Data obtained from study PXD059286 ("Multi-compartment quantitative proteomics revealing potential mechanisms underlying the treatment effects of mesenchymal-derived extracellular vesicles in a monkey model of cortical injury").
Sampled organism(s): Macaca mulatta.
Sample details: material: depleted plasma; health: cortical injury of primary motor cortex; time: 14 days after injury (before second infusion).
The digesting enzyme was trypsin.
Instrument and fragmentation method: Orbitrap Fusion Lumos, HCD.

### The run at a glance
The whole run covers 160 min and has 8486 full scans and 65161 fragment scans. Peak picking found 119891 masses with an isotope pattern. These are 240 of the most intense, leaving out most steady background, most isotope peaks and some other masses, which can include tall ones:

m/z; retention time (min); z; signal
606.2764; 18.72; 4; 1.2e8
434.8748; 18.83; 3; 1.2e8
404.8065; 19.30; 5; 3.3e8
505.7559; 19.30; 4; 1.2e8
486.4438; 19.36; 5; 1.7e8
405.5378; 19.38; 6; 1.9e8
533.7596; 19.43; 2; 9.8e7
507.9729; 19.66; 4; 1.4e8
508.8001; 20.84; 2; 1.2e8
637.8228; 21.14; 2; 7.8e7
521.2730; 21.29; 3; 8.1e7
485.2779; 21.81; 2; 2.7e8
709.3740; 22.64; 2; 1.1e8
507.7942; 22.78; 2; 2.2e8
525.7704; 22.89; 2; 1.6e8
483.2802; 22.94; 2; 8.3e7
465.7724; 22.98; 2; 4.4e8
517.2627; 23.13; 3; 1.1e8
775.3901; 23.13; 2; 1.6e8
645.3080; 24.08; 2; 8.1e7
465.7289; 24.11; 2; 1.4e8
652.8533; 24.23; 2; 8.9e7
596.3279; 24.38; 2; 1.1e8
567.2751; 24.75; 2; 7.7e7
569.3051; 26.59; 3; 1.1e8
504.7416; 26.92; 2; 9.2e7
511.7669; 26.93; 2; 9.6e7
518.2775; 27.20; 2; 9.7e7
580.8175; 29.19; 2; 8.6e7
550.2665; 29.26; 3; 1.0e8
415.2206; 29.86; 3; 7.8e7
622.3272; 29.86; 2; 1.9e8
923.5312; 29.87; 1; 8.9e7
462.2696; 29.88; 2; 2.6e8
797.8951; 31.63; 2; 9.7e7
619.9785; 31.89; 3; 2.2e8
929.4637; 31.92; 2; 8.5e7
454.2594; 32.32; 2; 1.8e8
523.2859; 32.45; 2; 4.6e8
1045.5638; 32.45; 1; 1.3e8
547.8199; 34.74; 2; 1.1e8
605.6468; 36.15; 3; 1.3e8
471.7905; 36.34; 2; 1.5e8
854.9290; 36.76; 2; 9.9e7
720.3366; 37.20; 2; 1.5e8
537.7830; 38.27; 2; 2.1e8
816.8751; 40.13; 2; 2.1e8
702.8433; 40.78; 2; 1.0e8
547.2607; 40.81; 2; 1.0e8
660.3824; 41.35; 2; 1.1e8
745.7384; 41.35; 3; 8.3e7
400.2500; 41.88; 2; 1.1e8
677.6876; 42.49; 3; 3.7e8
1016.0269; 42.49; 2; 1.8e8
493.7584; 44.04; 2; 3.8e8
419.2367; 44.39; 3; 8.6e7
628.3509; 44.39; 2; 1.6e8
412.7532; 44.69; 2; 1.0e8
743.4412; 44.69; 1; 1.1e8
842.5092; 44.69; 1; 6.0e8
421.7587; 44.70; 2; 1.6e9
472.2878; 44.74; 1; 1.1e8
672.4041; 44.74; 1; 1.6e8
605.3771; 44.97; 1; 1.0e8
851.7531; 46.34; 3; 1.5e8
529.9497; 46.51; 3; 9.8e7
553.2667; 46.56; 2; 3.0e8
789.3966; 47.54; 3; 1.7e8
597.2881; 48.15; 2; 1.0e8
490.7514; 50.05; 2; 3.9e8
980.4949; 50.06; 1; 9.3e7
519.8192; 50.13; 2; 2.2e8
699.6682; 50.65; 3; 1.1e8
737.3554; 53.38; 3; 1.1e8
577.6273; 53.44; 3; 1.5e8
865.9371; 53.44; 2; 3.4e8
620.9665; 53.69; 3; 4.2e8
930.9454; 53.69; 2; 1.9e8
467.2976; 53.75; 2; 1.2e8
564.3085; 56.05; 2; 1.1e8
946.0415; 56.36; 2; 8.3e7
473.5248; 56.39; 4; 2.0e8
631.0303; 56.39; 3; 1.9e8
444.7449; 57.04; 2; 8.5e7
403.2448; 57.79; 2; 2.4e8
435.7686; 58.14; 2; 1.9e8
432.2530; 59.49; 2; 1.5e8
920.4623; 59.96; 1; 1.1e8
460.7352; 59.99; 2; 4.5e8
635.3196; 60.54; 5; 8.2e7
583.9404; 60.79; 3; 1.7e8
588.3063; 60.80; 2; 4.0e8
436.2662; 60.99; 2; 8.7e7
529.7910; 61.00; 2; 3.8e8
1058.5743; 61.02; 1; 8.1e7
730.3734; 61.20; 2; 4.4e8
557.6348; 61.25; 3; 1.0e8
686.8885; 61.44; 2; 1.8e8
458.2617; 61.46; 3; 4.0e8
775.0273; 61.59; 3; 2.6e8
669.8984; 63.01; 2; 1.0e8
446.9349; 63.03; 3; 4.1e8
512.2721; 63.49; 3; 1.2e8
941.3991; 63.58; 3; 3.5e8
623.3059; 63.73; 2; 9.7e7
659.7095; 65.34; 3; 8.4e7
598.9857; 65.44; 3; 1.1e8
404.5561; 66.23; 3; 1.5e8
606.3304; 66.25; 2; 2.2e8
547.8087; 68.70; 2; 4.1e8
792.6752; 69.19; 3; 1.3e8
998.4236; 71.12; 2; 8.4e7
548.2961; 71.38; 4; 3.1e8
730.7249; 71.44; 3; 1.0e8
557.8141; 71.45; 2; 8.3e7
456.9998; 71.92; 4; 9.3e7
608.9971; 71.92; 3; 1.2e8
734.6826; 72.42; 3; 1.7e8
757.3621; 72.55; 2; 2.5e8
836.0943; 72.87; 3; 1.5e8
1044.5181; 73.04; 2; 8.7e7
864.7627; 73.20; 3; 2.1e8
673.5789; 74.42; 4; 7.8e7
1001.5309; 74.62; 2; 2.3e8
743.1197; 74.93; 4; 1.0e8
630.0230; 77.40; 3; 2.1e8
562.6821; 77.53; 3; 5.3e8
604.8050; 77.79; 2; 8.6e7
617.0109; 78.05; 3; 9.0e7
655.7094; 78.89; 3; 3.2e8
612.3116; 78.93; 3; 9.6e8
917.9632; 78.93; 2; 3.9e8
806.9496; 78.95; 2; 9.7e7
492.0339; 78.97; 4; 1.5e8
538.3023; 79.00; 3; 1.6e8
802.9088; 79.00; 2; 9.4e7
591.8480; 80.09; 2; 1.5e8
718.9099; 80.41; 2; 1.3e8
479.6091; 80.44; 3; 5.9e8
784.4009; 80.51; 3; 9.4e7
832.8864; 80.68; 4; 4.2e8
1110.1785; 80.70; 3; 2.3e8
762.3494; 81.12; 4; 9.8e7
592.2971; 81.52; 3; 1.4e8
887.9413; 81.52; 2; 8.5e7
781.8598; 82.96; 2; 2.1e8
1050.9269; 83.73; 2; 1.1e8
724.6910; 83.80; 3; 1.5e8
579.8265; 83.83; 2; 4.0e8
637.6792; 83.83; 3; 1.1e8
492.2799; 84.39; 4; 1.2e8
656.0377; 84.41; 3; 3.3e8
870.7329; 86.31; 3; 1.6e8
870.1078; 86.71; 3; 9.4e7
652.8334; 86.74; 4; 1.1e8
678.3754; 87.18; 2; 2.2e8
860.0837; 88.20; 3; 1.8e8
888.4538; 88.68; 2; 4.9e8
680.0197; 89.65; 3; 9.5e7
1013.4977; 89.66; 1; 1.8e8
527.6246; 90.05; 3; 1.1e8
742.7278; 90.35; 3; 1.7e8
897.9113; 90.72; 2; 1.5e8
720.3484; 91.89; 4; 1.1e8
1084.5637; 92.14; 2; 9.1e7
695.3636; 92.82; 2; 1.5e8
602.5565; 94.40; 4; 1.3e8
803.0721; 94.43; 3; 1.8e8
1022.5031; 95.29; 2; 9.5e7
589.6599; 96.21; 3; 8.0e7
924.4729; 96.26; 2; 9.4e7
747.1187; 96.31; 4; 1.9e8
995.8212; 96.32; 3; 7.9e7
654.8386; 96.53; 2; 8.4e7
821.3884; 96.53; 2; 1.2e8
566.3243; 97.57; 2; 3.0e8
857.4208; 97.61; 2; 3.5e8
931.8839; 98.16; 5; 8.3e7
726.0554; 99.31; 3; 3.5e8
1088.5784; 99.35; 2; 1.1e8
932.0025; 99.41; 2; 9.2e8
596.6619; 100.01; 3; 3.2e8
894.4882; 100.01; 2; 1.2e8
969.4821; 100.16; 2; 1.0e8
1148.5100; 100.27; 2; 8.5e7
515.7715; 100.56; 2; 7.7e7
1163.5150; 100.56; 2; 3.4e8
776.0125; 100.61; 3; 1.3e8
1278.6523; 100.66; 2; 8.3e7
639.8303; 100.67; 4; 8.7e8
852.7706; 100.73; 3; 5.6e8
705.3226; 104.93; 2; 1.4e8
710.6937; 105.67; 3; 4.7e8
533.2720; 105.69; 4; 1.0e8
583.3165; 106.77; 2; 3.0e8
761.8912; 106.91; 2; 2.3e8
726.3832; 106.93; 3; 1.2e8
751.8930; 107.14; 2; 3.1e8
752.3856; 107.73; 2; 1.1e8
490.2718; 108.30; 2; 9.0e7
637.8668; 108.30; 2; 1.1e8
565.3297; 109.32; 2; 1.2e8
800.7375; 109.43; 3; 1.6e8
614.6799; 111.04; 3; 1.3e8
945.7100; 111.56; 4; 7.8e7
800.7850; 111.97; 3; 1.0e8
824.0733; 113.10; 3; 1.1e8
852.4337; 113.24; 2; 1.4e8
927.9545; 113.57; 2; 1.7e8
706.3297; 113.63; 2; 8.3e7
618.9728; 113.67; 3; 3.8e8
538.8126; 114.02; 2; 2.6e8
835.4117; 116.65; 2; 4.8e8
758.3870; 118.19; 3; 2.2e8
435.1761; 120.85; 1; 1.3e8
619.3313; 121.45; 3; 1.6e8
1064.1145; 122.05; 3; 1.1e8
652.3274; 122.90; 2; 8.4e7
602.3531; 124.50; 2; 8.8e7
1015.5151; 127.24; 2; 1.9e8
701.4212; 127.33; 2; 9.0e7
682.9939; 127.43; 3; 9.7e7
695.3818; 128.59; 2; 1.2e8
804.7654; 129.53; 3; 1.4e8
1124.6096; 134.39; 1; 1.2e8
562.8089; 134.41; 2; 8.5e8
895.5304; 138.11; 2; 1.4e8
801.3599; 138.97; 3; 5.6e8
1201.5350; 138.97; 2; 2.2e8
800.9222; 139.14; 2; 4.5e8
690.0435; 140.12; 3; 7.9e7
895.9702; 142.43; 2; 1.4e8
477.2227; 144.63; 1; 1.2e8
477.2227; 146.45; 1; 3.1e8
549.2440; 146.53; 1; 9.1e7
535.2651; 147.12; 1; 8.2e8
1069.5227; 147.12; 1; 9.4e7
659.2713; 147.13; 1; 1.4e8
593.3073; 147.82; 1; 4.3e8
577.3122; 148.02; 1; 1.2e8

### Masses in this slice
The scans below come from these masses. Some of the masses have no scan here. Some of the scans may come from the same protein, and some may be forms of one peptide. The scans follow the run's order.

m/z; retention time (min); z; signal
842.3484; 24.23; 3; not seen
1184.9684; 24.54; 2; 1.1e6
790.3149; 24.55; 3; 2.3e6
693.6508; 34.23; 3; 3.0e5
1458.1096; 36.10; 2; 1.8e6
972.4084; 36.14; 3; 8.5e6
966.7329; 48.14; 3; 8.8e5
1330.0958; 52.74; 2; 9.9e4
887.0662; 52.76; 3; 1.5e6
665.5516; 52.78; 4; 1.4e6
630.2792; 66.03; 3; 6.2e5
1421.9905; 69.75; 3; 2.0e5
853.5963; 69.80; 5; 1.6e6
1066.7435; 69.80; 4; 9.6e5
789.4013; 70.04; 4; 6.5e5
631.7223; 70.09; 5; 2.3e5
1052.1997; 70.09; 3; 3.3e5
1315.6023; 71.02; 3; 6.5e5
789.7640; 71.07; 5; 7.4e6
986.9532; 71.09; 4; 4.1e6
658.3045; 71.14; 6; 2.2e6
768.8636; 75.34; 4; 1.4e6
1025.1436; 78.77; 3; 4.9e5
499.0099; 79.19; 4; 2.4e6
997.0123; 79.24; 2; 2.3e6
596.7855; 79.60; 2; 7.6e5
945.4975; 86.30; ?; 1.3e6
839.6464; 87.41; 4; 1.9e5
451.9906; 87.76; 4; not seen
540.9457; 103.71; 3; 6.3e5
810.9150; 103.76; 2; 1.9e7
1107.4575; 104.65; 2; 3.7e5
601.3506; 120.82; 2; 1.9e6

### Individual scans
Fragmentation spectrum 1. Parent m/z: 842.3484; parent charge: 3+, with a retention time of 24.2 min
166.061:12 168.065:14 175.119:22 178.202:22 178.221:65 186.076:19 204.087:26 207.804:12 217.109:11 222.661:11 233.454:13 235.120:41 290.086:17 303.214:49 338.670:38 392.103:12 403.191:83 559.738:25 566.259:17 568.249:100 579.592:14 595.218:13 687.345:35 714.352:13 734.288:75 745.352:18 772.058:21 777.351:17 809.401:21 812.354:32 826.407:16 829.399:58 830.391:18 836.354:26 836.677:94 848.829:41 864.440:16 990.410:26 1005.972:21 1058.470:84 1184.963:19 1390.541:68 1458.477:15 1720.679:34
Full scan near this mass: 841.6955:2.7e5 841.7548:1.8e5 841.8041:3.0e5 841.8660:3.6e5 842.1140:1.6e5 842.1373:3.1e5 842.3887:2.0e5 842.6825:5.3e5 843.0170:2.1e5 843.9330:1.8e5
Identified fragments:
* 175.119 = y1 +R
* 338.670 = y5++
* 403.191 = y6++ +E
* 568.249 = y9++ +QSD
* 734.288 = y12++ +C[+57.0215]GD
* 848.829 = y14++ +ND
* 1184.963 = y20++
* 829.399 = b7
* 1058.470 = b9 +ND
* 1390.541 = b12 +C[+57.0215]GD
* 1720.679 = b15 +QSD
* 990.410 = y8-NH3
* 559.738 = y9-NH3++
* 836.354 = precursor-H2O+++
* 836.677 = precursor-NH3+++
Peptide matches:
- RLLC[+57.0215]NGDNDC[+57.0215]GDQSDEANC[+57.0215]RR (confidence 0.90)

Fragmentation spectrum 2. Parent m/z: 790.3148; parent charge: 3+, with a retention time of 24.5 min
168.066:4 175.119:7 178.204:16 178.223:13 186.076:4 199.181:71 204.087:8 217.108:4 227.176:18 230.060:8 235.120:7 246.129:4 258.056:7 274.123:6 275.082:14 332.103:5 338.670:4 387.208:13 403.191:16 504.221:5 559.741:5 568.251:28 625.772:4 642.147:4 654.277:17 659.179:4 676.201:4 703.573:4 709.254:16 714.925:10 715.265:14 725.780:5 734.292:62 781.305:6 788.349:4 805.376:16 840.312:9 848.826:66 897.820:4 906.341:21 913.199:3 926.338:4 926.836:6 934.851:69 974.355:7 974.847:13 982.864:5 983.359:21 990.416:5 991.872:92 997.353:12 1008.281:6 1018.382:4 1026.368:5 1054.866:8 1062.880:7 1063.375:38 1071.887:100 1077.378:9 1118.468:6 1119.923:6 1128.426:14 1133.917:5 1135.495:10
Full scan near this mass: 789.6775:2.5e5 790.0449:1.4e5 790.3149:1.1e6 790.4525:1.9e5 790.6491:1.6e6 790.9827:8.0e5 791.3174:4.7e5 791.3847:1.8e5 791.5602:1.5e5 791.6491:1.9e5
Compared with scan 1, the neutral mass is about 156.10 Da lighter. Recurring here: scan 1's y1, y5++, y6++, y9++, y12++ and y14++.
Identified fragments:
* 175.119 = y1 +R
* 246.129 = y3++ +C[+57.0215]R
* 338.670 = y5++ +AN
* 805.376 = y6 +E
* 403.191 = y6++
* 504.221 = y8++ +SD
* 1135.495 = y9 +Q
* 568.251 = y9++
* 654.277 = y11++ +GD
* 734.292 = y12++ +C[+57.0215]
* 848.826 = y14++ +ND
* 906.341 = y15++ +D
* 934.851 = y16++ +G
* 991.872 = y17++ +N
* 1071.887 = y18++ +C[+57.0215]
* 714.925 = y18+++
* 1128.426 = y19++ +L
* 227.176 = b2 +LL
* 387.208 = b3 +C[+57.0215]
* 788.349 = y6-NH3
* 990.416 = y8-NH3
* 1118.468 = y9-NH3
* 559.741 = y9-NH3++
* 725.780 = y12-NH3++
* 840.312 = y14-NH3++
* 897.820 = y15-NH3++
* 926.338 = y16-NH3++
* 982.864 = y17-H2O++
* 983.359 = y17-NH3++
* 1062.880 = y18-H2O++
* 1063.375 = y18-NH3++
* 1119.923 = y19-NH3++
* 199.181 = a2
* 274.123 = internal-LC[+57.0215]
* 275.082 = internal-C[+57.0215]N
* 332.103 = internal-C[+57.0215]NG
* 715.265 = y18+++ isotope
* 926.836 = y16-NH3++ isotope
Peptide matches:
- LLC[+57.0215]NGDNDC[+57.0215]GDQSDEANC[+57.0215]RR (confidence 0.99)

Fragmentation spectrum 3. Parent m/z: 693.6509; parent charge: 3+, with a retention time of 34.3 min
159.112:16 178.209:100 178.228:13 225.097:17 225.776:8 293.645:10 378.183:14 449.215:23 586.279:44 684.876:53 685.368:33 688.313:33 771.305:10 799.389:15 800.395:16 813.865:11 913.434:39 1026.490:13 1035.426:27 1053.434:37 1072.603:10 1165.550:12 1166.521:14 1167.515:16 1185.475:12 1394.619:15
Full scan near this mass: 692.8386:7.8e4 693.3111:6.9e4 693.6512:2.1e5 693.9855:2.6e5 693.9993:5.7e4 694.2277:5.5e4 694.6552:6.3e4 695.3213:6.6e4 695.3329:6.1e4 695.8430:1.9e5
Identified fragments:
* 378.183 = y3 +C[+57.0215]AK
* 449.215 = y4 +A
* 586.279 = y5 +H
* 293.645 = y5++
* 799.389 = y7 +NV
* 913.434 = y8 +N
* 1053.434 = b9
* 1166.521 = b10 +L
* 1394.619 = b12 +NN
* 771.305 = b7-H2O
* 1035.426 = b9-H2O
* 800.395 = y7 isotope
* 1167.515 = b10 isotope
Peptide matches:
- EAMERGDYTLNNVHAC[+57.0215]AK (confidence 0.90)

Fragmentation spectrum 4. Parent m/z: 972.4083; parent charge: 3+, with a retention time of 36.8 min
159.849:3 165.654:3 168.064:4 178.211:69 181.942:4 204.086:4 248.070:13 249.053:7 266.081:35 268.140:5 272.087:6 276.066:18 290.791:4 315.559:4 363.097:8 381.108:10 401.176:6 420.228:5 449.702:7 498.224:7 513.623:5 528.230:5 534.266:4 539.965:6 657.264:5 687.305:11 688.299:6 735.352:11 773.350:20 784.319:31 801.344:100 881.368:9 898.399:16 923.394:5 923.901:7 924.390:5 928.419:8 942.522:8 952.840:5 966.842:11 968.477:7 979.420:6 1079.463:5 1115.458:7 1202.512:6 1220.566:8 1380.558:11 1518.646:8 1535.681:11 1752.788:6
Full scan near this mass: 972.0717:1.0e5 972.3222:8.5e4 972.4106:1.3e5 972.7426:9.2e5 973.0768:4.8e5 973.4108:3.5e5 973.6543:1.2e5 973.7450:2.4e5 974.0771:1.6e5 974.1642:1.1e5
Identified fragments:
* 266.081 = y2 +C[+57.0215]S
* 381.108 = y3 +D
* 1380.558 = y13
* 687.305 = b5
* 801.344 = b6 +N
* 401.176 = b6++
* 898.399 = b7 +P
* 449.702 = b7++
* 498.224 = b8++ +P
* 1220.566 = b10 +PQ
* 1535.681 = b14
* 248.070 = y2-H2O
* 363.097 = y3-H2O
* 268.140 = b2-NH3
* 784.319 = b6-NH3
* 881.368 = b7-NH3
* 1518.646 = b14-NH3
* 1202.512 = b23-H2O++
* 773.350 = a6
* 276.066 = internal-DC[+57.0215]
* 420.228 = internal-PPPQ
* 534.266 = internal-PPPQN
Peptide matches:
- QRQC[+57.0215]NNPPPQNGGSPC[+57.0215]SGPASETLDC[+57.0215]S (confidence 0.90)

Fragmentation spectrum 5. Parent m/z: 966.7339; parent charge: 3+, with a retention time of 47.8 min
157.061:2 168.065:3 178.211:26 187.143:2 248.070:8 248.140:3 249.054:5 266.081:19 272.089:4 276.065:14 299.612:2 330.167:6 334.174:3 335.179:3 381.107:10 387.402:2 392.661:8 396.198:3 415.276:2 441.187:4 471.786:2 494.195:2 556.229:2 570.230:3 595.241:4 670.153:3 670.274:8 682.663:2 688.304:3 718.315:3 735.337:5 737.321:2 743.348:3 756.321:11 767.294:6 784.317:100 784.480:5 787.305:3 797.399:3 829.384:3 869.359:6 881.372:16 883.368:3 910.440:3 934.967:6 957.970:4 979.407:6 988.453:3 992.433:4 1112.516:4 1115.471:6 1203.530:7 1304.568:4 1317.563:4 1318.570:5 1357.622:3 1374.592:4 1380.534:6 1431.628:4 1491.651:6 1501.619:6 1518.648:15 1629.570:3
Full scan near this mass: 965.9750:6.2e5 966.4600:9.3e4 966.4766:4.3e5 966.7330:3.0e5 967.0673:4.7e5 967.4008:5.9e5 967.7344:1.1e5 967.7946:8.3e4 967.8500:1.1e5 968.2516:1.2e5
Against scan 4, the neutral mass is about 17.02 Da lighter. Shared peaks include that scan's y2, y3 and y13. Moved by the same mass, divided by the ion's charge: scan 4's b5 to 670.274, b6 to 784.317, b6++ to 392.661, b7 to 881.372, b7++ to 441.187.
Identified fragments:
* 266.081 = y2 +C[+57.0215]S
* 381.107 = y3 +D
* 494.195 = y4 +L
* 595.241 = y5 +T
* 979.407 = y9
* 1380.534 = y13
* 396.198 = b3 +[-17.0265]-QRQ
* 556.229 = b4 +C[+57.0215]
* 670.274 = b5 +N
* 784.317 = b6 +N
* 392.661 = b6++
* 881.372 = b7 +P
* 441.187 = b7++
* 1203.530 = b10 +PPQ
* 1317.563 = b11 +N
* 1374.592 = b12 +G
* 1431.628 = b13 +G
* 1518.648 = b14 +S
* 248.070 = y2-H2O
* 767.294 = b6-NH3
* 1501.619 = b14-NH3
* 756.321 = a6
* 276.065 = internal-DC[+57.0215]
* 330.167 = internal-TLD
* 570.230 = internal-PC[+57.0215]SGPA
* 1318.570 = b11 isotope
Peptide matches:
- [-17.0265]-QRQC[+57.0215]NNPPPQNGGSPC[+57.0215]SGPASETLDC[+57.0215]S (confidence 0.99)

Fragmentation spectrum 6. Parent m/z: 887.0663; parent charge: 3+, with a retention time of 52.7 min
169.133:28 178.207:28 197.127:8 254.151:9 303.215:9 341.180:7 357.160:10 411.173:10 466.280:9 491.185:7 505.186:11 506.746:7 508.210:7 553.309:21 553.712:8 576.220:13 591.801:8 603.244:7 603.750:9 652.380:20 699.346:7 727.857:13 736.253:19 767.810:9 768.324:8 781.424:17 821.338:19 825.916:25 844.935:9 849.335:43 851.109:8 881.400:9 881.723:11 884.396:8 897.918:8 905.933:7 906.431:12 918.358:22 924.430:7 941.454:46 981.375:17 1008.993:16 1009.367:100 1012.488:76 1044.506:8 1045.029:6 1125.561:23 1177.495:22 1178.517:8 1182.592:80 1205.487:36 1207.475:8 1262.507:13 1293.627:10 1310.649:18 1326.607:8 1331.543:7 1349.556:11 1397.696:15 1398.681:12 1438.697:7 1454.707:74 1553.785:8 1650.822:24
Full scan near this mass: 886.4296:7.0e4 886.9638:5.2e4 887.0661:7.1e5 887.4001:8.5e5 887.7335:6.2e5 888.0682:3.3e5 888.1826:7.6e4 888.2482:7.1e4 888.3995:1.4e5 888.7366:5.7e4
Identified fragments:
* 303.215 = y2 +RK
* 466.280 = y3 +Y
* 553.309 = y4 +S
* 652.380 = y5 +V
* 781.424 = y6 +E
* 941.454 = y7 +C[+57.0215]
* 1012.488 = y8 +A
* 506.746 = y8++
* 1125.561 = y9 +L
* 1182.592 = y10 +G
* 591.801 = y10++
* 1310.649 = y11 +Q
* 1397.696 = y12 +S
* 699.346 = y12++
* 1454.707 = y13 +G
* 727.857 = y13++
* 1553.785 = y14 +V
* 1650.822 = y15 +P
* 825.916 = y15++
* 905.933 = y16++ +C[+57.0215]
* 576.220 = b5
* 736.253 = b6 +C[+57.0215]
* 849.335 = b7 +I
* 1009.367 = b8 +C[+57.0215]
* 505.186 = b8++
* 553.712 = b9++ +P
* 1205.487 = b10 +V
* 603.244 = b10++
* 1262.507 = b11 +G
* 1349.556 = b12 +S
* 767.810 = b14++ +QG
* 924.430 = y7-NH3
* 1293.627 = y11-NH3
* 1331.543 = b12-H2O
* 821.338 = a7
* 981.375 = a8
* 1177.495 = a10
* 881.400 = precursor-NH3+++
* 169.133 = internal-PV-CO
* 197.127 = internal-PV
* 254.151 = internal-PVG
* 341.180 = internal-PVGS
* 357.160 = internal-C[+57.0215]PV
* 603.750 = b10++ isotope
* 906.431 = y16++ isotope
Peptide matches:
- GSRC[+57.0215]DC[+57.0215]IC[+57.0215]PVGSQGLAC[+57.0215]EVSYRK (confidence 0.99)

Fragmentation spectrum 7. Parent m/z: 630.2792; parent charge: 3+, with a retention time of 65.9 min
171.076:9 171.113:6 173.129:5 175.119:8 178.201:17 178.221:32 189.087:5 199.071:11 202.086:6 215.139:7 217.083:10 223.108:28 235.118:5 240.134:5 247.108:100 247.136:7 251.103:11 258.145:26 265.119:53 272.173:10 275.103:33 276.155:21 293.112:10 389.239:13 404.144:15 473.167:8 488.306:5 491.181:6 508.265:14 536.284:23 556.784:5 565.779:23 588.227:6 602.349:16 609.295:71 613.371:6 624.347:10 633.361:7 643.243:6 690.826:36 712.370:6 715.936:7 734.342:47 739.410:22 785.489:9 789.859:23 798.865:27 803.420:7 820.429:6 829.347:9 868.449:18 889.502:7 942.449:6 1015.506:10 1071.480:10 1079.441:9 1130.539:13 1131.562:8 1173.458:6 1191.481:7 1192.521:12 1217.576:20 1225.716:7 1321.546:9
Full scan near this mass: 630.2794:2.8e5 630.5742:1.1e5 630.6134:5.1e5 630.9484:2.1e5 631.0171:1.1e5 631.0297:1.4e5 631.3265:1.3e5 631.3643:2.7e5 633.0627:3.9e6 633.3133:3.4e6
Identified fragments:
* 276.155 = y2 +EK
* 389.239 = y3 +I
* 488.306 = y4 +V
* 602.349 = y5 +N
* 739.410 = y6 +H
* 868.449 = y7 +E
* 1015.506 = y8 +F
* 508.265 = y8++
* 1130.539 = y9 +D
* 565.779 = y9++
* 1217.576 = y10 +S
* 609.295 = y10++
* 690.826 = y11++ +Y
* 734.342 = y12++ +S
* 798.865 = y13++ +E
* 293.112 = b2 +EY
* 258.145 = y2-H2O
* 789.859 = y13-H2O++
* 275.103 = b2-H2O
* 404.144 = b3-H2O
* 491.181 = b4-H2O
* 265.119 = a2
* 189.087 = internal-ES-CO
* 199.071 = internal-ES-H2O
* 217.083 = internal-ES
* 223.108 = internal-SY-CO
* 251.103 = internal-SY
Peptide matches:
- EYESYSDFEHNVIEK (confidence 0.99)

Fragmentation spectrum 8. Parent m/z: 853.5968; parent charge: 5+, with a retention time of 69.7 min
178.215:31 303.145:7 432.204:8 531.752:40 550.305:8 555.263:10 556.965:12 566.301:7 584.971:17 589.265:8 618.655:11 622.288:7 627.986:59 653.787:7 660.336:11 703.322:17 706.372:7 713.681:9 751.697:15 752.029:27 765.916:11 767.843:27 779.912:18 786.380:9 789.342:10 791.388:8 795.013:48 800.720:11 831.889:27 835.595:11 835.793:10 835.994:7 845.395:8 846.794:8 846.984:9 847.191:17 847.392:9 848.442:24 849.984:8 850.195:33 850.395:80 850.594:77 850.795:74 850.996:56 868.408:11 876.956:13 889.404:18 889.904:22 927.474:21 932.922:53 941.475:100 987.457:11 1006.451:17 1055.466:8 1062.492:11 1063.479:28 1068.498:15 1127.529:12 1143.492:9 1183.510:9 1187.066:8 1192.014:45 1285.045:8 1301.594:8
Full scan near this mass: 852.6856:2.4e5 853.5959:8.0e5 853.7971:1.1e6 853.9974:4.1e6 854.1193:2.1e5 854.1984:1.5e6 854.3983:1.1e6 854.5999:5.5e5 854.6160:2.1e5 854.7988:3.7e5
Identified fragments:
* 432.204 = y3 +PC[+57.0215]R
* 1062.492 = y8
* 531.752 = y8++
* 589.265 = y9++ +D
* 653.787 = y10++ +E
* 703.322 = y11++ +V
* 767.843 = y12++ +E
* 831.889 = y13++ +K
* 889.404 = y14++ +D
* 932.922 = y15++ +S
* 622.288 = y15+++
* 1006.451 = y16++ +F
* 1063.479 = y17++ +N
* 1143.492 = y18++ +C[+57.0215]
* 1192.014 = y19++ +P
* 795.013 = y19+++
* 1285.045 = y21++ +GE
* 550.305 = b8++
* 706.372 = b11++ +PSQ
* 779.912 = b12++ +F
* 848.442 = b13++ +H
* 876.956 = b14++ +G
* 584.971 = b14+++
* 941.475 = b15++ +E
* 627.986 = b15+++
* 660.336 = b16+++ +P
* 713.681 = b17+++ +C[+57.0215]
* 751.697 = b18+++ +N
* 800.720 = b19+++ +F
* 1301.594 = b21++ +SD
* 1183.510 = y19-NH3++
* 303.145 = b2-NH3
* 850.195 = precursor-NH3^5
* 752.029 = b18+++ isotope
* 850.395 = precursor-NH3^5 isotope
* 850.594 = precursor-NH3^5 2nd isotope
* 850.795 = precursor-NH3^5 3rd isotope
* 889.904 = y14++ isotope
Peptide matches:
- YRYAYLLRPSQFHGEPC[+57.0215]NFSDKEVEDC[+57.0215]VTNRPC[+57.0215]R (confidence 0.99)

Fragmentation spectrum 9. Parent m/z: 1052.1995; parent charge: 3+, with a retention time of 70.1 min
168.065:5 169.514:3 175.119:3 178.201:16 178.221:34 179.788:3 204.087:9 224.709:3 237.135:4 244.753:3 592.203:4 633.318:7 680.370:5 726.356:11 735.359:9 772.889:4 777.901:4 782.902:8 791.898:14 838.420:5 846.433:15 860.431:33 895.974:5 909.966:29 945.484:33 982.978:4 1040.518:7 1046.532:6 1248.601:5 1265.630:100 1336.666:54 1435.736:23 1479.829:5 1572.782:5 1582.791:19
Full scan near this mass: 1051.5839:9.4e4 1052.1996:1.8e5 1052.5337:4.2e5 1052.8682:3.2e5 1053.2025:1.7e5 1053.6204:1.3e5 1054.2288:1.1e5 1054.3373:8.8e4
Identified fragments:
* 175.119 = y1 +R
* 680.370 = y6
* 1040.518 = y10
* 1265.630 = y12 +PQ
* 633.318 = y12++
* 1336.666 = y13 +A
* 1435.736 = y14 +V
* 1572.782 = y15 +H
* 735.359 = b13++
* 1582.791 = b14 +L
* 791.898 = b14++
* 860.431 = b15++ +H
* 909.966 = b16++ +V
* 945.484 = b17++ +A
* 1248.601 = y12-NH3
* 777.901 = y15-H2O++
* 726.356 = b13-H2O++
* 782.902 = b14-H2O++
* 1046.532 = precursor-NH3+++
* 237.135 = internal-HV
Peptide matches:
- FLQEQGHRAEATTLHVAPQGTAMAVSTFR (confidence 0.90)

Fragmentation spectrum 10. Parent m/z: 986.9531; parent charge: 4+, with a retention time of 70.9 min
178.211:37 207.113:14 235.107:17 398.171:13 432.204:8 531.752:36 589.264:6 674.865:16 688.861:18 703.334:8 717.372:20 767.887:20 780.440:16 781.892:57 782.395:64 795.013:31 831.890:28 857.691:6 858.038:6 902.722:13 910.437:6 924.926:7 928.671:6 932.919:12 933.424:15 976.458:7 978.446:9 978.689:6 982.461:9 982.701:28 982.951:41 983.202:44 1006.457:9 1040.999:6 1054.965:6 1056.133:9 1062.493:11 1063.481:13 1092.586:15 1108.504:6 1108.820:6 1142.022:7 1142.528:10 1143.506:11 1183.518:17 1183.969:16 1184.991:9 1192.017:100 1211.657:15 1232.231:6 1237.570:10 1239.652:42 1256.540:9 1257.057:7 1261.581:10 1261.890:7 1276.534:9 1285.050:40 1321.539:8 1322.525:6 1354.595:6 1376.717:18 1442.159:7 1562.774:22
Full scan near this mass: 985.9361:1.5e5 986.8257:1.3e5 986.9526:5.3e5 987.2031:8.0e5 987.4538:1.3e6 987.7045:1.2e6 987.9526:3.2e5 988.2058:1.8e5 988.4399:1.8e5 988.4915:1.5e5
Relative to scan 8, this peptide measures about 319.16 Da lighter. The peaks in common include that scan's y9++, y13++, y15++, y16++, y17++, y19++, y19+++ and y21++. Moved by the same mass, divided by the ion's charge: scan 8's b13++ to 688.861 (b11++ here), b14++ to 717.372 (b12++ here), b15++ to 781.892 (b13++ here), b21++ to 1142.022 (b19++ here).
Identified fragments:
* 432.204 = y3 +PC[+57.0215]R
* 1062.493 = y8
* 531.752 = y8++
* 589.264 = y9++ +D
* 831.890 = y13++
* 932.919 = y15++ +SD
* 1006.457 = y16++ +F
* 1063.481 = y17++ +N
* 1192.017 = y19++ +PC[+57.0215]
* 795.013 = y19+++
* 1256.540 = y20++ +E
* 1285.050 = y21++ +G
* 902.722 = y22+++ +H
* 1237.570 = y30+++
* 235.107 = b2 +YA
* 398.171 = b3 +Y
* 780.440 = b6 +LLR
* 1092.586 = b9 +PSQ
* 1239.652 = b10 +F
* 1376.717 = b11 +H
* 688.861 = b11++
* 717.372 = b12++ +G
* 1562.774 = b13 +E
* 781.892 = b13++
* 910.437 = b15++ +PC[+57.0215]
* 1040.999 = b17++ +NF
* 1142.022 = b19++ +SD
* 1442.159 = b24++
* 1054.965 = y17-NH3++
* 1276.534 = y21-NH3++
* 1261.581 = b21-H2O++
* 207.113 = a2
* 1211.657 = a10
* 982.461 = precursor-H2O++++
* 982.701 = precursor-NH3++++
* 782.395 = b13++ isotope
* 933.424 = y15++ isotope
* 982.951 = precursor-NH3++++ isotope
* 983.202 = precursor-NH3++++ 2nd isotope
* 1142.528 = b19++ isotope
Peptide matches:
- YAYLLRPSQFHGEPC[+57.0215]NFSDKEVEDC[+57.0215]VTNRPC[+57.0215]R (confidence 0.99)

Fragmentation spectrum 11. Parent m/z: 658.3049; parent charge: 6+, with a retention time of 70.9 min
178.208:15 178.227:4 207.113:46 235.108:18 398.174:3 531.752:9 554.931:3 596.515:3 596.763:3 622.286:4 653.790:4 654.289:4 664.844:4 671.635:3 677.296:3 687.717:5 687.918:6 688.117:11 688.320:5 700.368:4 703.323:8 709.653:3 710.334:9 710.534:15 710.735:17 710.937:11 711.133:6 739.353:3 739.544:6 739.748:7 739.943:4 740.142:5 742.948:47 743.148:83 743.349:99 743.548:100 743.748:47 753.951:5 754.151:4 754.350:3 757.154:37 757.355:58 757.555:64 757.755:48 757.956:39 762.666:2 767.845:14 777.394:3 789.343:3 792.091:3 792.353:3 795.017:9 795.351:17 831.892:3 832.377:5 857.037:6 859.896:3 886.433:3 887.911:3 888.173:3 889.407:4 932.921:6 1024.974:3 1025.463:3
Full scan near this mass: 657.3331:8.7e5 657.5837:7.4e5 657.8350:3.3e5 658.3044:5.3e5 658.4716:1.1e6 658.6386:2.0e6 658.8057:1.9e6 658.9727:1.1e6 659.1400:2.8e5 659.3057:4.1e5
The same neutral mass as scan 10, in a different charge state and at about the same time. Shared peaks include scan 10's b2, b3, y8++, y13++, y15++ and y19+++.
Identified fragments:
* 531.752 = y8++
* 653.790 = y10++ +ED
* 703.323 = y11++ +V
* 767.845 = y12++ +E
* 831.892 = y13++ +K
* 554.931 = y13+++
* 889.407 = y14++ +D
* 932.921 = y15++ +S
* 622.286 = y15+++
* 762.666 = y18+++ +C[+57.0215]NF
* 795.017 = y19+++ +P
* 857.037 = y21+++ +GE
* 235.108 = b2 +YA
* 398.174 = b3 +Y
* 207.113 = a2
* 654.289 = y10++ isotope
* 795.351 = y19+++ isotope
Peptide matches:
- YAYLLRPSQFHGEPC[+57.0215]NFSDKEVEDC[+57.0215]VTNRPC[+57.0215]R (confidence 0.90)

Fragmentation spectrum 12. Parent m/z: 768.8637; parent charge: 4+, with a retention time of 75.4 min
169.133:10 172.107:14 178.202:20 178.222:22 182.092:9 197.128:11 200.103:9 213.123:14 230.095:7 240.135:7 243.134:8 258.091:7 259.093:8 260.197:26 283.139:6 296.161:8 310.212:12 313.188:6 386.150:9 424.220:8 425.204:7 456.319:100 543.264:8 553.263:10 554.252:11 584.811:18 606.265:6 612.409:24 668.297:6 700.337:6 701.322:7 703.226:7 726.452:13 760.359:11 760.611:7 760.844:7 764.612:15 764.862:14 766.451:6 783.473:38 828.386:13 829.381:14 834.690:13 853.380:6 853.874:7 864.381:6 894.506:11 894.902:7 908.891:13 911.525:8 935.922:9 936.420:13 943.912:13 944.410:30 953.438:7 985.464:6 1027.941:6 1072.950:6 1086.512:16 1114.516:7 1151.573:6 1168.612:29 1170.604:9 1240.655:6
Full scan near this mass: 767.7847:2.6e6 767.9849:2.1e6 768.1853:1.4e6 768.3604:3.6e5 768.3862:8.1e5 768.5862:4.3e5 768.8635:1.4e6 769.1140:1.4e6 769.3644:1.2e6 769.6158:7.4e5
Identified fragments:
* 260.197 = y2 +LK
* 456.319 = y4 +PV
* 612.409 = y6 +GV
* 726.452 = y7 +N
* 783.473 = y8 +G
* 911.525 = y9 +Q
* 1168.612 = y11 +PC[+57.0215]
* 584.811 = y11++
* 700.337 = y13++ +C[+57.0215]A
* 935.922 = y17++
* 985.464 = y18++ +V
* 200.103 = b2 +QA
* 313.188 = b3 +L
* 766.451 = y8-NH3
* 894.506 = y9-NH3
* 760.359 = y14-NH3++
* 182.092 = b2-H2O
* 296.161 = b3-NH3
* 424.220 = b4-H2O
* 425.204 = b4-NH3
* 553.263 = b5-H2O
* 554.252 = b5-NH3
* 701.322 = b6-NH3
* 828.386 = b7-H2O
* 829.381 = b7-NH3
* 1086.512 = b9-NH3
* 543.264 = b9-H2O++
* 908.891 = b15-NH3++
* 943.912 = b16-H2O++
* 944.410 = b16-NH3++
* 1072.950 = b18-NH3++
* 172.107 = a2
* 764.612 = precursor-NH3++++
* 169.133 = internal-VP-CO
* 197.128 = internal-VP
* 230.095 = internal-PC[+57.0215]-CO
* 243.134 = internal-LE
* 258.091 = internal-PC[+57.0215]
* 259.093 = internal-EE
* 310.212 = internal-PVL
* 386.150 = internal-PC[+57.0215]Q
* 764.862 = precursor-NH3++++ isotope
* 936.420 = y17++ isotope
Peptide matches:
- QALEEFQKEVSSC[+57.0215]HC[+57.0215]APC[+57.0215]QGNGVPVLK (confidence 0.90)

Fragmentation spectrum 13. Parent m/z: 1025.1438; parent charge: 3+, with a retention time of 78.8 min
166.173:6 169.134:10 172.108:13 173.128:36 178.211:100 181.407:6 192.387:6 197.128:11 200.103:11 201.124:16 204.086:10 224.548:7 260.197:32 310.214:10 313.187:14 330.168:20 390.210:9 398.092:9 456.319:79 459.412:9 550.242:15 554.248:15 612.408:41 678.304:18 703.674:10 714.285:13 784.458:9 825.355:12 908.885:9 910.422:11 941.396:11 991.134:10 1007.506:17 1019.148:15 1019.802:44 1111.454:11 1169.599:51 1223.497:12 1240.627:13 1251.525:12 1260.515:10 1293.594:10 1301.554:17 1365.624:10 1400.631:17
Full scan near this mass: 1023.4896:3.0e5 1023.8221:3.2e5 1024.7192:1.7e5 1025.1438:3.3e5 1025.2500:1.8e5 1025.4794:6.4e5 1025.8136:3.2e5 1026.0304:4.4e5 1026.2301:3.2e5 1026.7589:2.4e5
Relative to scan 12, the neutral mass is about 0.98 Da heavier. Shared peaks include that scan's b2, b3, y2, y4 and y6. Moved by the same mass: that scan's y8 to 784.458, y11 to 1169.599.
Identified fragments:
* 260.197 = y2 +LK
* 456.319 = y4 +PV
* 612.408 = y6 +GV
* 784.458 = y8 +GN[+0.9840]
* 1169.599 = y11 +PC[+57.0215]Q
* 1240.627 = y12 +A
* 200.103 = b2 +QA
* 313.187 = b3 +L
* 554.248 = b5-NH3
* 908.885 = b15-NH3++
* 172.108 = a2
* 1019.148 = precursor-H2O+++
* 310.214 = internal-PVL
Peptide matches:
- QALEEFQKEVSSC[+57.0215]HC[+57.0215]APC[+57.0215]QGN[+0.9840]GVPVLK (confidence 0.90)

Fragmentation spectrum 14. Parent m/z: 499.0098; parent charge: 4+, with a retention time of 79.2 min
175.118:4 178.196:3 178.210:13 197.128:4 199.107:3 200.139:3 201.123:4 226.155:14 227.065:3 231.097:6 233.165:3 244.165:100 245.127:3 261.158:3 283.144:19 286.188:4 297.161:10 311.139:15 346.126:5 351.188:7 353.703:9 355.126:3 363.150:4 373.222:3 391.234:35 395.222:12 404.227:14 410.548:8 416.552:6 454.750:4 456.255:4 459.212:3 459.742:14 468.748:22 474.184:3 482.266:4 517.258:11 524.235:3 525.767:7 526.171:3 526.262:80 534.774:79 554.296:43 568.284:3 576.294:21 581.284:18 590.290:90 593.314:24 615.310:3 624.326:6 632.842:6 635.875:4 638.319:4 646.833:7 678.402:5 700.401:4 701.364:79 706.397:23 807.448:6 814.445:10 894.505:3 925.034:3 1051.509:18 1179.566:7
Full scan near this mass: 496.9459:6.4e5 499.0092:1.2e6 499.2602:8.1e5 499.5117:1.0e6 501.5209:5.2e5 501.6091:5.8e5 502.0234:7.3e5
Identified fragments:
* 244.165 = y2 +PK
* 391.234 = y3 +F
* 554.296 = y4 +Y
* 701.364 = y5 +F
* 351.188 = y5++
* 814.445 = y6 +I
* 456.255 = b4
* 593.314 = b5 +H
* 297.161 = b5++
* 706.397 = b6 +L
* 353.703 = b6++
* 807.448 = b7 +T
* 404.227 = b7++
* 468.748 = b8++ +E
* 1051.509 = b9 +D
* 526.262 = b9++
* 1179.566 = b10 +Q
* 590.290 = b10++
* 646.833 = b11++ +I
* 226.155 = y2-H2O
* 373.222 = y3-H2O
* 576.294 = b5-NH3
* 395.222 = b7-H2O++
* 459.742 = b8-H2O++
* 517.258 = b9-H2O++
* 581.284 = b10-H2O++
* 638.319 = b11-NH3++
* 678.402 = a6
* 231.097 = internal-TE
* 233.165 = internal-IF-CO
* 245.127 = internal-FP
* 261.158 = internal-IF
* 283.144 = internal-FY-CO
* 311.139 = internal-FY
* 346.126 = internal-TED
* 474.184 = internal-TEDQ
Peptide matches:
- VREAHLTEDQIFYFPK (confidence 0.99)

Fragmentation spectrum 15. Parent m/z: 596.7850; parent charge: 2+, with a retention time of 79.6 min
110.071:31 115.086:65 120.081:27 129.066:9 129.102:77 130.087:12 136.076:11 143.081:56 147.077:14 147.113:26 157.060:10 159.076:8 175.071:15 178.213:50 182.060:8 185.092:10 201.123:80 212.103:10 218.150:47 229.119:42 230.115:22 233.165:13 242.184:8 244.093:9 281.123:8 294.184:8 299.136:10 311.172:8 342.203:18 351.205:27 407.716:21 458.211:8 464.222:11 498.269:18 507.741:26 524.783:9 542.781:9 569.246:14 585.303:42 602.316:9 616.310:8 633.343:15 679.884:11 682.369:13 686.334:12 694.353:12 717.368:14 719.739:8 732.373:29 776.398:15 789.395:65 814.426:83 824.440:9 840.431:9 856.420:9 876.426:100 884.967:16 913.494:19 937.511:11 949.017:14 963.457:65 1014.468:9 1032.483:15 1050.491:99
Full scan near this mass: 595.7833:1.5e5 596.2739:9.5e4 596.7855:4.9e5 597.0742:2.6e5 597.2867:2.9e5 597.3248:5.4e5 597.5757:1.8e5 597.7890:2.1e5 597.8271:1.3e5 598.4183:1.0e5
Identified fragments:
* 147.113 = y1 +K
* 294.184 = y2 +F
* 351.205 = y3 +G
* 498.269 = y4 +F
* 585.303 = y5 +S
* 732.373 = y6 +F
* 789.395 = y7 +G
* 876.426 = y8 +S
* 963.457 = y9 +S
* 1050.491 = y10 +S
* 143.081 = b2 +AA
* 230.115 = b3 +S
* 129.102 = y1-H2O
* 130.087 = y1-NH3
* 1032.483 = y10-H2O
* 212.103 = b3-H2O
* 299.136 = b4-H2O
* 115.086 = a2
* 147.077 = internal-SS-CO
* 157.060 = internal-SS-H2O
* 159.076 = internal-AS
* 175.071 = internal-SS
* 120.081 = imm. F
Peptide matches:
- AASSSGFSFGFK (confidence 0.99)

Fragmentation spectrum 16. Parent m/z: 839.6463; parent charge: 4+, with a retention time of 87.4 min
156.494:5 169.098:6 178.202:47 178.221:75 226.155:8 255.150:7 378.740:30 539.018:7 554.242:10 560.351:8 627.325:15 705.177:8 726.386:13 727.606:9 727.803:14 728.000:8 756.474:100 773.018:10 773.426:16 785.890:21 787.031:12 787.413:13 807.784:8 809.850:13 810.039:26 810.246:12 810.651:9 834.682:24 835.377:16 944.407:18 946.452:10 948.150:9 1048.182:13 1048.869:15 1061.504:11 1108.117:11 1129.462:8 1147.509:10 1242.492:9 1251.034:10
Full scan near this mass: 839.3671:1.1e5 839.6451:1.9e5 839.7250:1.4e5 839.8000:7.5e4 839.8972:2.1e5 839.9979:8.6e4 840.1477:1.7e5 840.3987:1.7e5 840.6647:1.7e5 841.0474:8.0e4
Identified fragments:
* 560.351 = y5
* 756.474 = y7 +PV
* 378.740 = y7++
* 554.242 = b5
* 944.407 = b16++
* 1251.034 = b22++
* 726.386 = y14-NH3++
* 1242.492 = b22-NH3++
* 835.377 = precursor-NH3++++
Peptide matches:
- [-17.0265]-QALEEFQKEVSSC[+57.0215]HC[+57.0215]APC[+57.0215]QGNGVPVLKGSR (confidence 0.60)

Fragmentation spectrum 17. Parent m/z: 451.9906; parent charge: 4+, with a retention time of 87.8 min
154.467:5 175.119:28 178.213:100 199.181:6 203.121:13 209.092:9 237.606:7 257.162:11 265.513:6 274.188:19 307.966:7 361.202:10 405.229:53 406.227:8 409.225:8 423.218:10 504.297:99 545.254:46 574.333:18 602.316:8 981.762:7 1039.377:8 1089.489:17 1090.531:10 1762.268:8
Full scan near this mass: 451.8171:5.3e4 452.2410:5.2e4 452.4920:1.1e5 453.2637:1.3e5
Identified fragments:
* 175.119 = y1 +R
* 274.188 = y2 +V
* 405.229 = y3 +M
* 203.121 = y3++
* 504.297 = y4 +V
* 423.218 = b7++
* 1089.489 = b9 +ED
* 545.254 = b9++
* 257.162 = y2-NH3
* 602.316 = precursor+++
Peptide matches:
- NKRDTMVEDLVVMVR (confidence 0.90)

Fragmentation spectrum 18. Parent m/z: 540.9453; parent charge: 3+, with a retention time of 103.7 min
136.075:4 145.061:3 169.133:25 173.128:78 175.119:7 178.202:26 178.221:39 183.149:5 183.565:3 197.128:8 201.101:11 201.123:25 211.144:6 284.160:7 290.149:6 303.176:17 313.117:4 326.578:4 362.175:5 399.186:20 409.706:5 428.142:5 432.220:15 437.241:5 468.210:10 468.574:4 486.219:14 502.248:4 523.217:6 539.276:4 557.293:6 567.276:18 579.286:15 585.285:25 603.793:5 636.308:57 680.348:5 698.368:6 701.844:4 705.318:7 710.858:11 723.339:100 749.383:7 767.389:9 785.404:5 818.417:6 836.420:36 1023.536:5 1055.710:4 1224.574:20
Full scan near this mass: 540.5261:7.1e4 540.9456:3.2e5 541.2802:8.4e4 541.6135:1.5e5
Identified fragments:
* 175.119 = y1 +R
* 303.176 = y2 +Q
* 432.220 = y3 +E
* 579.286 = y4 +F
* 290.149 = y4++
* 636.308 = y5 +G
* 723.339 = y6 +S
* 362.175 = y6++
* 836.420 = y7 +L
* 1224.574 = y11
* 710.858 = y13++ +PV
* 767.389 = y14++ +L
* 201.123 = b2 +SL
* 785.404 = b8
* 705.318 = y6-H2O
* 818.417 = y7-H2O
* 409.706 = y7-H2O++
* 603.793 = y11-H2O++
* 701.844 = y13-H2O++
* 173.128 = a2
* 145.061 = internal-SG
* 169.133 = internal-PV-CO
* 183.149 = internal-LP-CO
* 197.128 = internal-PV
* 211.144 = internal-LP
* 284.160 = internal-PVS
* 399.186 = internal-PVSD
* 486.219 = internal-PVSDS
* 585.285 = internal-PVSDSV
Peptide matches:
- SLPVSDSVLSGFEQR (confidence 0.99)

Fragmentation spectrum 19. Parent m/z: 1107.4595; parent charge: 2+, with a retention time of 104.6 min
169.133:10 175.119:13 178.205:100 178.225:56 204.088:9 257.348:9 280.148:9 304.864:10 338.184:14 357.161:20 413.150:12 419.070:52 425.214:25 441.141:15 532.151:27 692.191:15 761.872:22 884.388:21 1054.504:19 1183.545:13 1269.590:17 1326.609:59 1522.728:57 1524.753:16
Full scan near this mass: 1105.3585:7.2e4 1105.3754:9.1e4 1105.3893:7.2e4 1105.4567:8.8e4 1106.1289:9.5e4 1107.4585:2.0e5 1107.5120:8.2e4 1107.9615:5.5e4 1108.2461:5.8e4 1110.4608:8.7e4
Identified fragments:
* 175.119 = y1 +R
* 338.184 = y2 +Y
* 425.214 = y3 +S
* 884.388 = y7
* 1054.504 = y9 +GL
* 1269.590 = y11 +SQ
* 1326.609 = y12 +G
* 1522.728 = y14 +PV
* 761.872 = y14++
* 419.070 = b3 +C[+39.9949]DC[+57.0215]
* 532.151 = b4 +I
* 692.191 = b5 +C[+57.0215]
* 357.161 = internal-C[+57.0215]PV
Peptide matches:
- C[+39.9949]DC[+57.0215]IC[+57.0215]PVGSQGLAC[+57.0215]EVSYR (confidence 0.75)

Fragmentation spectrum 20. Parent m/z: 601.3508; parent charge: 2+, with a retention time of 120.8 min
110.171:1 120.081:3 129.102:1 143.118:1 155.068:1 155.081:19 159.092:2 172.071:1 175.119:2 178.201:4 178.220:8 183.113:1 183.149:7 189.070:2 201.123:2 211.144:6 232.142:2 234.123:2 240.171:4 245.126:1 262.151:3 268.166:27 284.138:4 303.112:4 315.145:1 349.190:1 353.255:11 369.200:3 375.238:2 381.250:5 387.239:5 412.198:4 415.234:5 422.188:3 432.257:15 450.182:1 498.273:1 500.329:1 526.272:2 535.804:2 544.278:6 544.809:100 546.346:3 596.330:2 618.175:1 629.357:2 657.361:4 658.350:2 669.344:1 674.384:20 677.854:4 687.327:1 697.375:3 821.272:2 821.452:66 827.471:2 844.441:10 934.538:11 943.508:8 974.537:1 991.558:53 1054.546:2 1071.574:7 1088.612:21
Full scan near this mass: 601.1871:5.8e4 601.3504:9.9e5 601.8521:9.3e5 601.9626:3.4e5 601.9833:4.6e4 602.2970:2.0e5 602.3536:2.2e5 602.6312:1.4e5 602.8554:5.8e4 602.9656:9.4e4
Identified fragments:
* 175.119 = y1 +R
* 262.151 = y2 +S
* 375.238 = y3 +I
* 432.257 = y4 +G
* 674.384 = y6 +EL
* 821.452 = y7 +F
* 934.538 = y8 +I
* 991.558 = y9 +G
* 1088.612 = y10 +P
* 544.809 = y10++
* 211.144 = b2 +IP
* 268.166 = b3 +G
* 381.250 = b4 +I
* 657.361 = b6 +FE
* 827.471 = b8 +LG
* 245.126 = y2-NH3
* 415.234 = y4-NH3
* 974.537 = y9-NH3
* 535.804 = y10-H2O++
* 183.149 = a2
* 240.171 = a3
* 353.255 = a4
* 155.081 = internal-PG
* 183.113 = internal-IS-H2O
* 201.123 = internal-IS
* 544.278 = internal-PGIFE
* 120.081 = imm. F
Peptide matches:
- IPGIFELGISR (confidence 0.99)
Likely interfering peptide: MGNFPWQVFTNIHGR, charge 3, m/z 601.96; its peaks: b2 189.070, y2 232.142, b3 303.112, y3 369.200, b4 450.182, y5 596.330, y6 697.375, y7 844.441, y8 943.508, y9 1071.574

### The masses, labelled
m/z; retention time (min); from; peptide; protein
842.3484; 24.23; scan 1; RLLC[+57.0215]NGDNDC[+57.0215]GDQSDEANC[+57.0215]RR; C8B
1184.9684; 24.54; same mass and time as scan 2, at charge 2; LLC[+57.0215]NGDNDC[+57.0215]GDQSDEANC[+57.0215]RR; C8B
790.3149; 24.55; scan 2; LLC[+57.0215]NGDNDC[+57.0215]GDQSDEANC[+57.0215]RR; C8B
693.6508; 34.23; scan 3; EAMERGDYTLNNVHAC[+57.0215]AK; C8B
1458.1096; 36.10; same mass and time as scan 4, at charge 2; QRQC[+57.0215]NNPPPQNGGSPC[+57.0215]SGPASETLDC[+57.0215]S; C8B
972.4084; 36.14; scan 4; QRQC[+57.0215]NNPPPQNGGSPC[+57.0215]SGPASETLDC[+57.0215]S; C8B
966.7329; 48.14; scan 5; [-17.0265]-QRQC[+57.0215]NNPPPQNGGSPC[+57.0215]SGPASETLDC[+57.0215]S; C8B
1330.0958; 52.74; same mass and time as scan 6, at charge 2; GSRC[+57.0215]DC[+57.0215]IC[+57.0215]PVGSQGLAC[+57.0215]EVSYRK; C8B
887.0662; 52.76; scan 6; GSRC[+57.0215]DC[+57.0215]IC[+57.0215]PVGSQGLAC[+57.0215]EVSYRK; C8B
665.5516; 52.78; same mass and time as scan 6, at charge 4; GSRC[+57.0215]DC[+57.0215]IC[+57.0215]PVGSQGLAC[+57.0215]EVSYRK; C8B
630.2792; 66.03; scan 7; EYESYSDFEHNVIEK; C8B
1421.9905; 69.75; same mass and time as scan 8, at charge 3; YRYAYLLRPSQFHGEPC[+57.0215]NFSDKEVEDC[+57.0215]VTNRPC[+57.0215]R; C8B
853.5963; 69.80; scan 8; YRYAYLLRPSQFHGEPC[+57.0215]NFSDKEVEDC[+57.0215]VTNRPC[+57.0215]R; C8B
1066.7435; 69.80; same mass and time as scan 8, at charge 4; YRYAYLLRPSQFHGEPC[+57.0215]NFSDKEVEDC[+57.0215]VTNRPC[+57.0215]R; C8B
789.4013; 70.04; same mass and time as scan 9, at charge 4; FLQEQGHRAEATTLHVAPQGTAMAVSTFR; C8G
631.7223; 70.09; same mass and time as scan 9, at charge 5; FLQEQGHRAEATTLHVAPQGTAMAVSTFR; C8G
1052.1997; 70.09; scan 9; FLQEQGHRAEATTLHVAPQGTAMAVSTFR; C8G
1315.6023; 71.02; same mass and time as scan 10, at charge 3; YAYLLRPSQFHGEPC[+57.0215]NFSDKEVEDC[+57.0215]VTNRPC[+57.0215]R; C8B
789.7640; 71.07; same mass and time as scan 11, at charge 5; YAYLLRPSQFHGEPC[+57.0215]NFSDKEVEDC[+57.0215]VTNRPC[+57.0215]R; C8B
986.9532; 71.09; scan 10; YAYLLRPSQFHGEPC[+57.0215]NFSDKEVEDC[+57.0215]VTNRPC[+57.0215]R; C8B
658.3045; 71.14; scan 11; YAYLLRPSQFHGEPC[+57.0215]NFSDKEVEDC[+57.0215]VTNRPC[+57.0215]R; C8B
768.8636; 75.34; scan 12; QALEEFQKEVSSC[+57.0215]HC[+57.0215]APC[+57.0215]QGNGVPVLK; C8B
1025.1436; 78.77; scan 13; QALEEFQKEVSSC[+57.0215]HC[+57.0215]APC[+57.0215]QGN[+0.9840]GVPVLK; C8B
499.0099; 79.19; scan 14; VREAHLTEDQIFYFPK; C8G
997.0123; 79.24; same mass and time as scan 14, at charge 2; VREAHLTEDQIFYFPK; C8G
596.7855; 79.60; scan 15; AASSSGFSFGFK; C8B
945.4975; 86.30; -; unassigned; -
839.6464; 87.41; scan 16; [-17.0265]-QALEEFQKEVSSC[+57.0215]HC[+57.0215]APC[+57.0215]QGNGVPVLKGSR (uncertain); C8B, if the peptide is right
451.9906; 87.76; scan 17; NKRDTMVEDLVVMVR; C8B
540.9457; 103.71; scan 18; SLPVSDSVLSGFEQR; C8G
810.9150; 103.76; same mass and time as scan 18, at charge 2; SLPVSDSVLSGFEQR; C8G
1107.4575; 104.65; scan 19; C[+39.9949]DC[+57.0215]IC[+57.0215]PVGSQGLAC[+57.0215]EVSYR (uncertain); C8B, if the peptide is right
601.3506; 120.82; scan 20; IPGIFELGISR; C8B

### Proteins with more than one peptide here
- Scans 1, 2, 3, 4, 5, 6, 7, 8, 10, 11, 12, 13, 15, 17 and 20: 12 peptides of Complement component C8 beta chain (C8B, A0A1D5RJJ1). These scans cover residues 84-117, 137-157, 233-270, 363-380, 414-428, 491-540 and 565-591 of its 591 residues. Scans 16 and 19 may belong here too.
- Scans 9, 14 and 18: 3 peptides of Complement component C8 gamma chain (C8G, F7GRA6). These scans cover residues 62-90 and 154-184 of its 202 residues.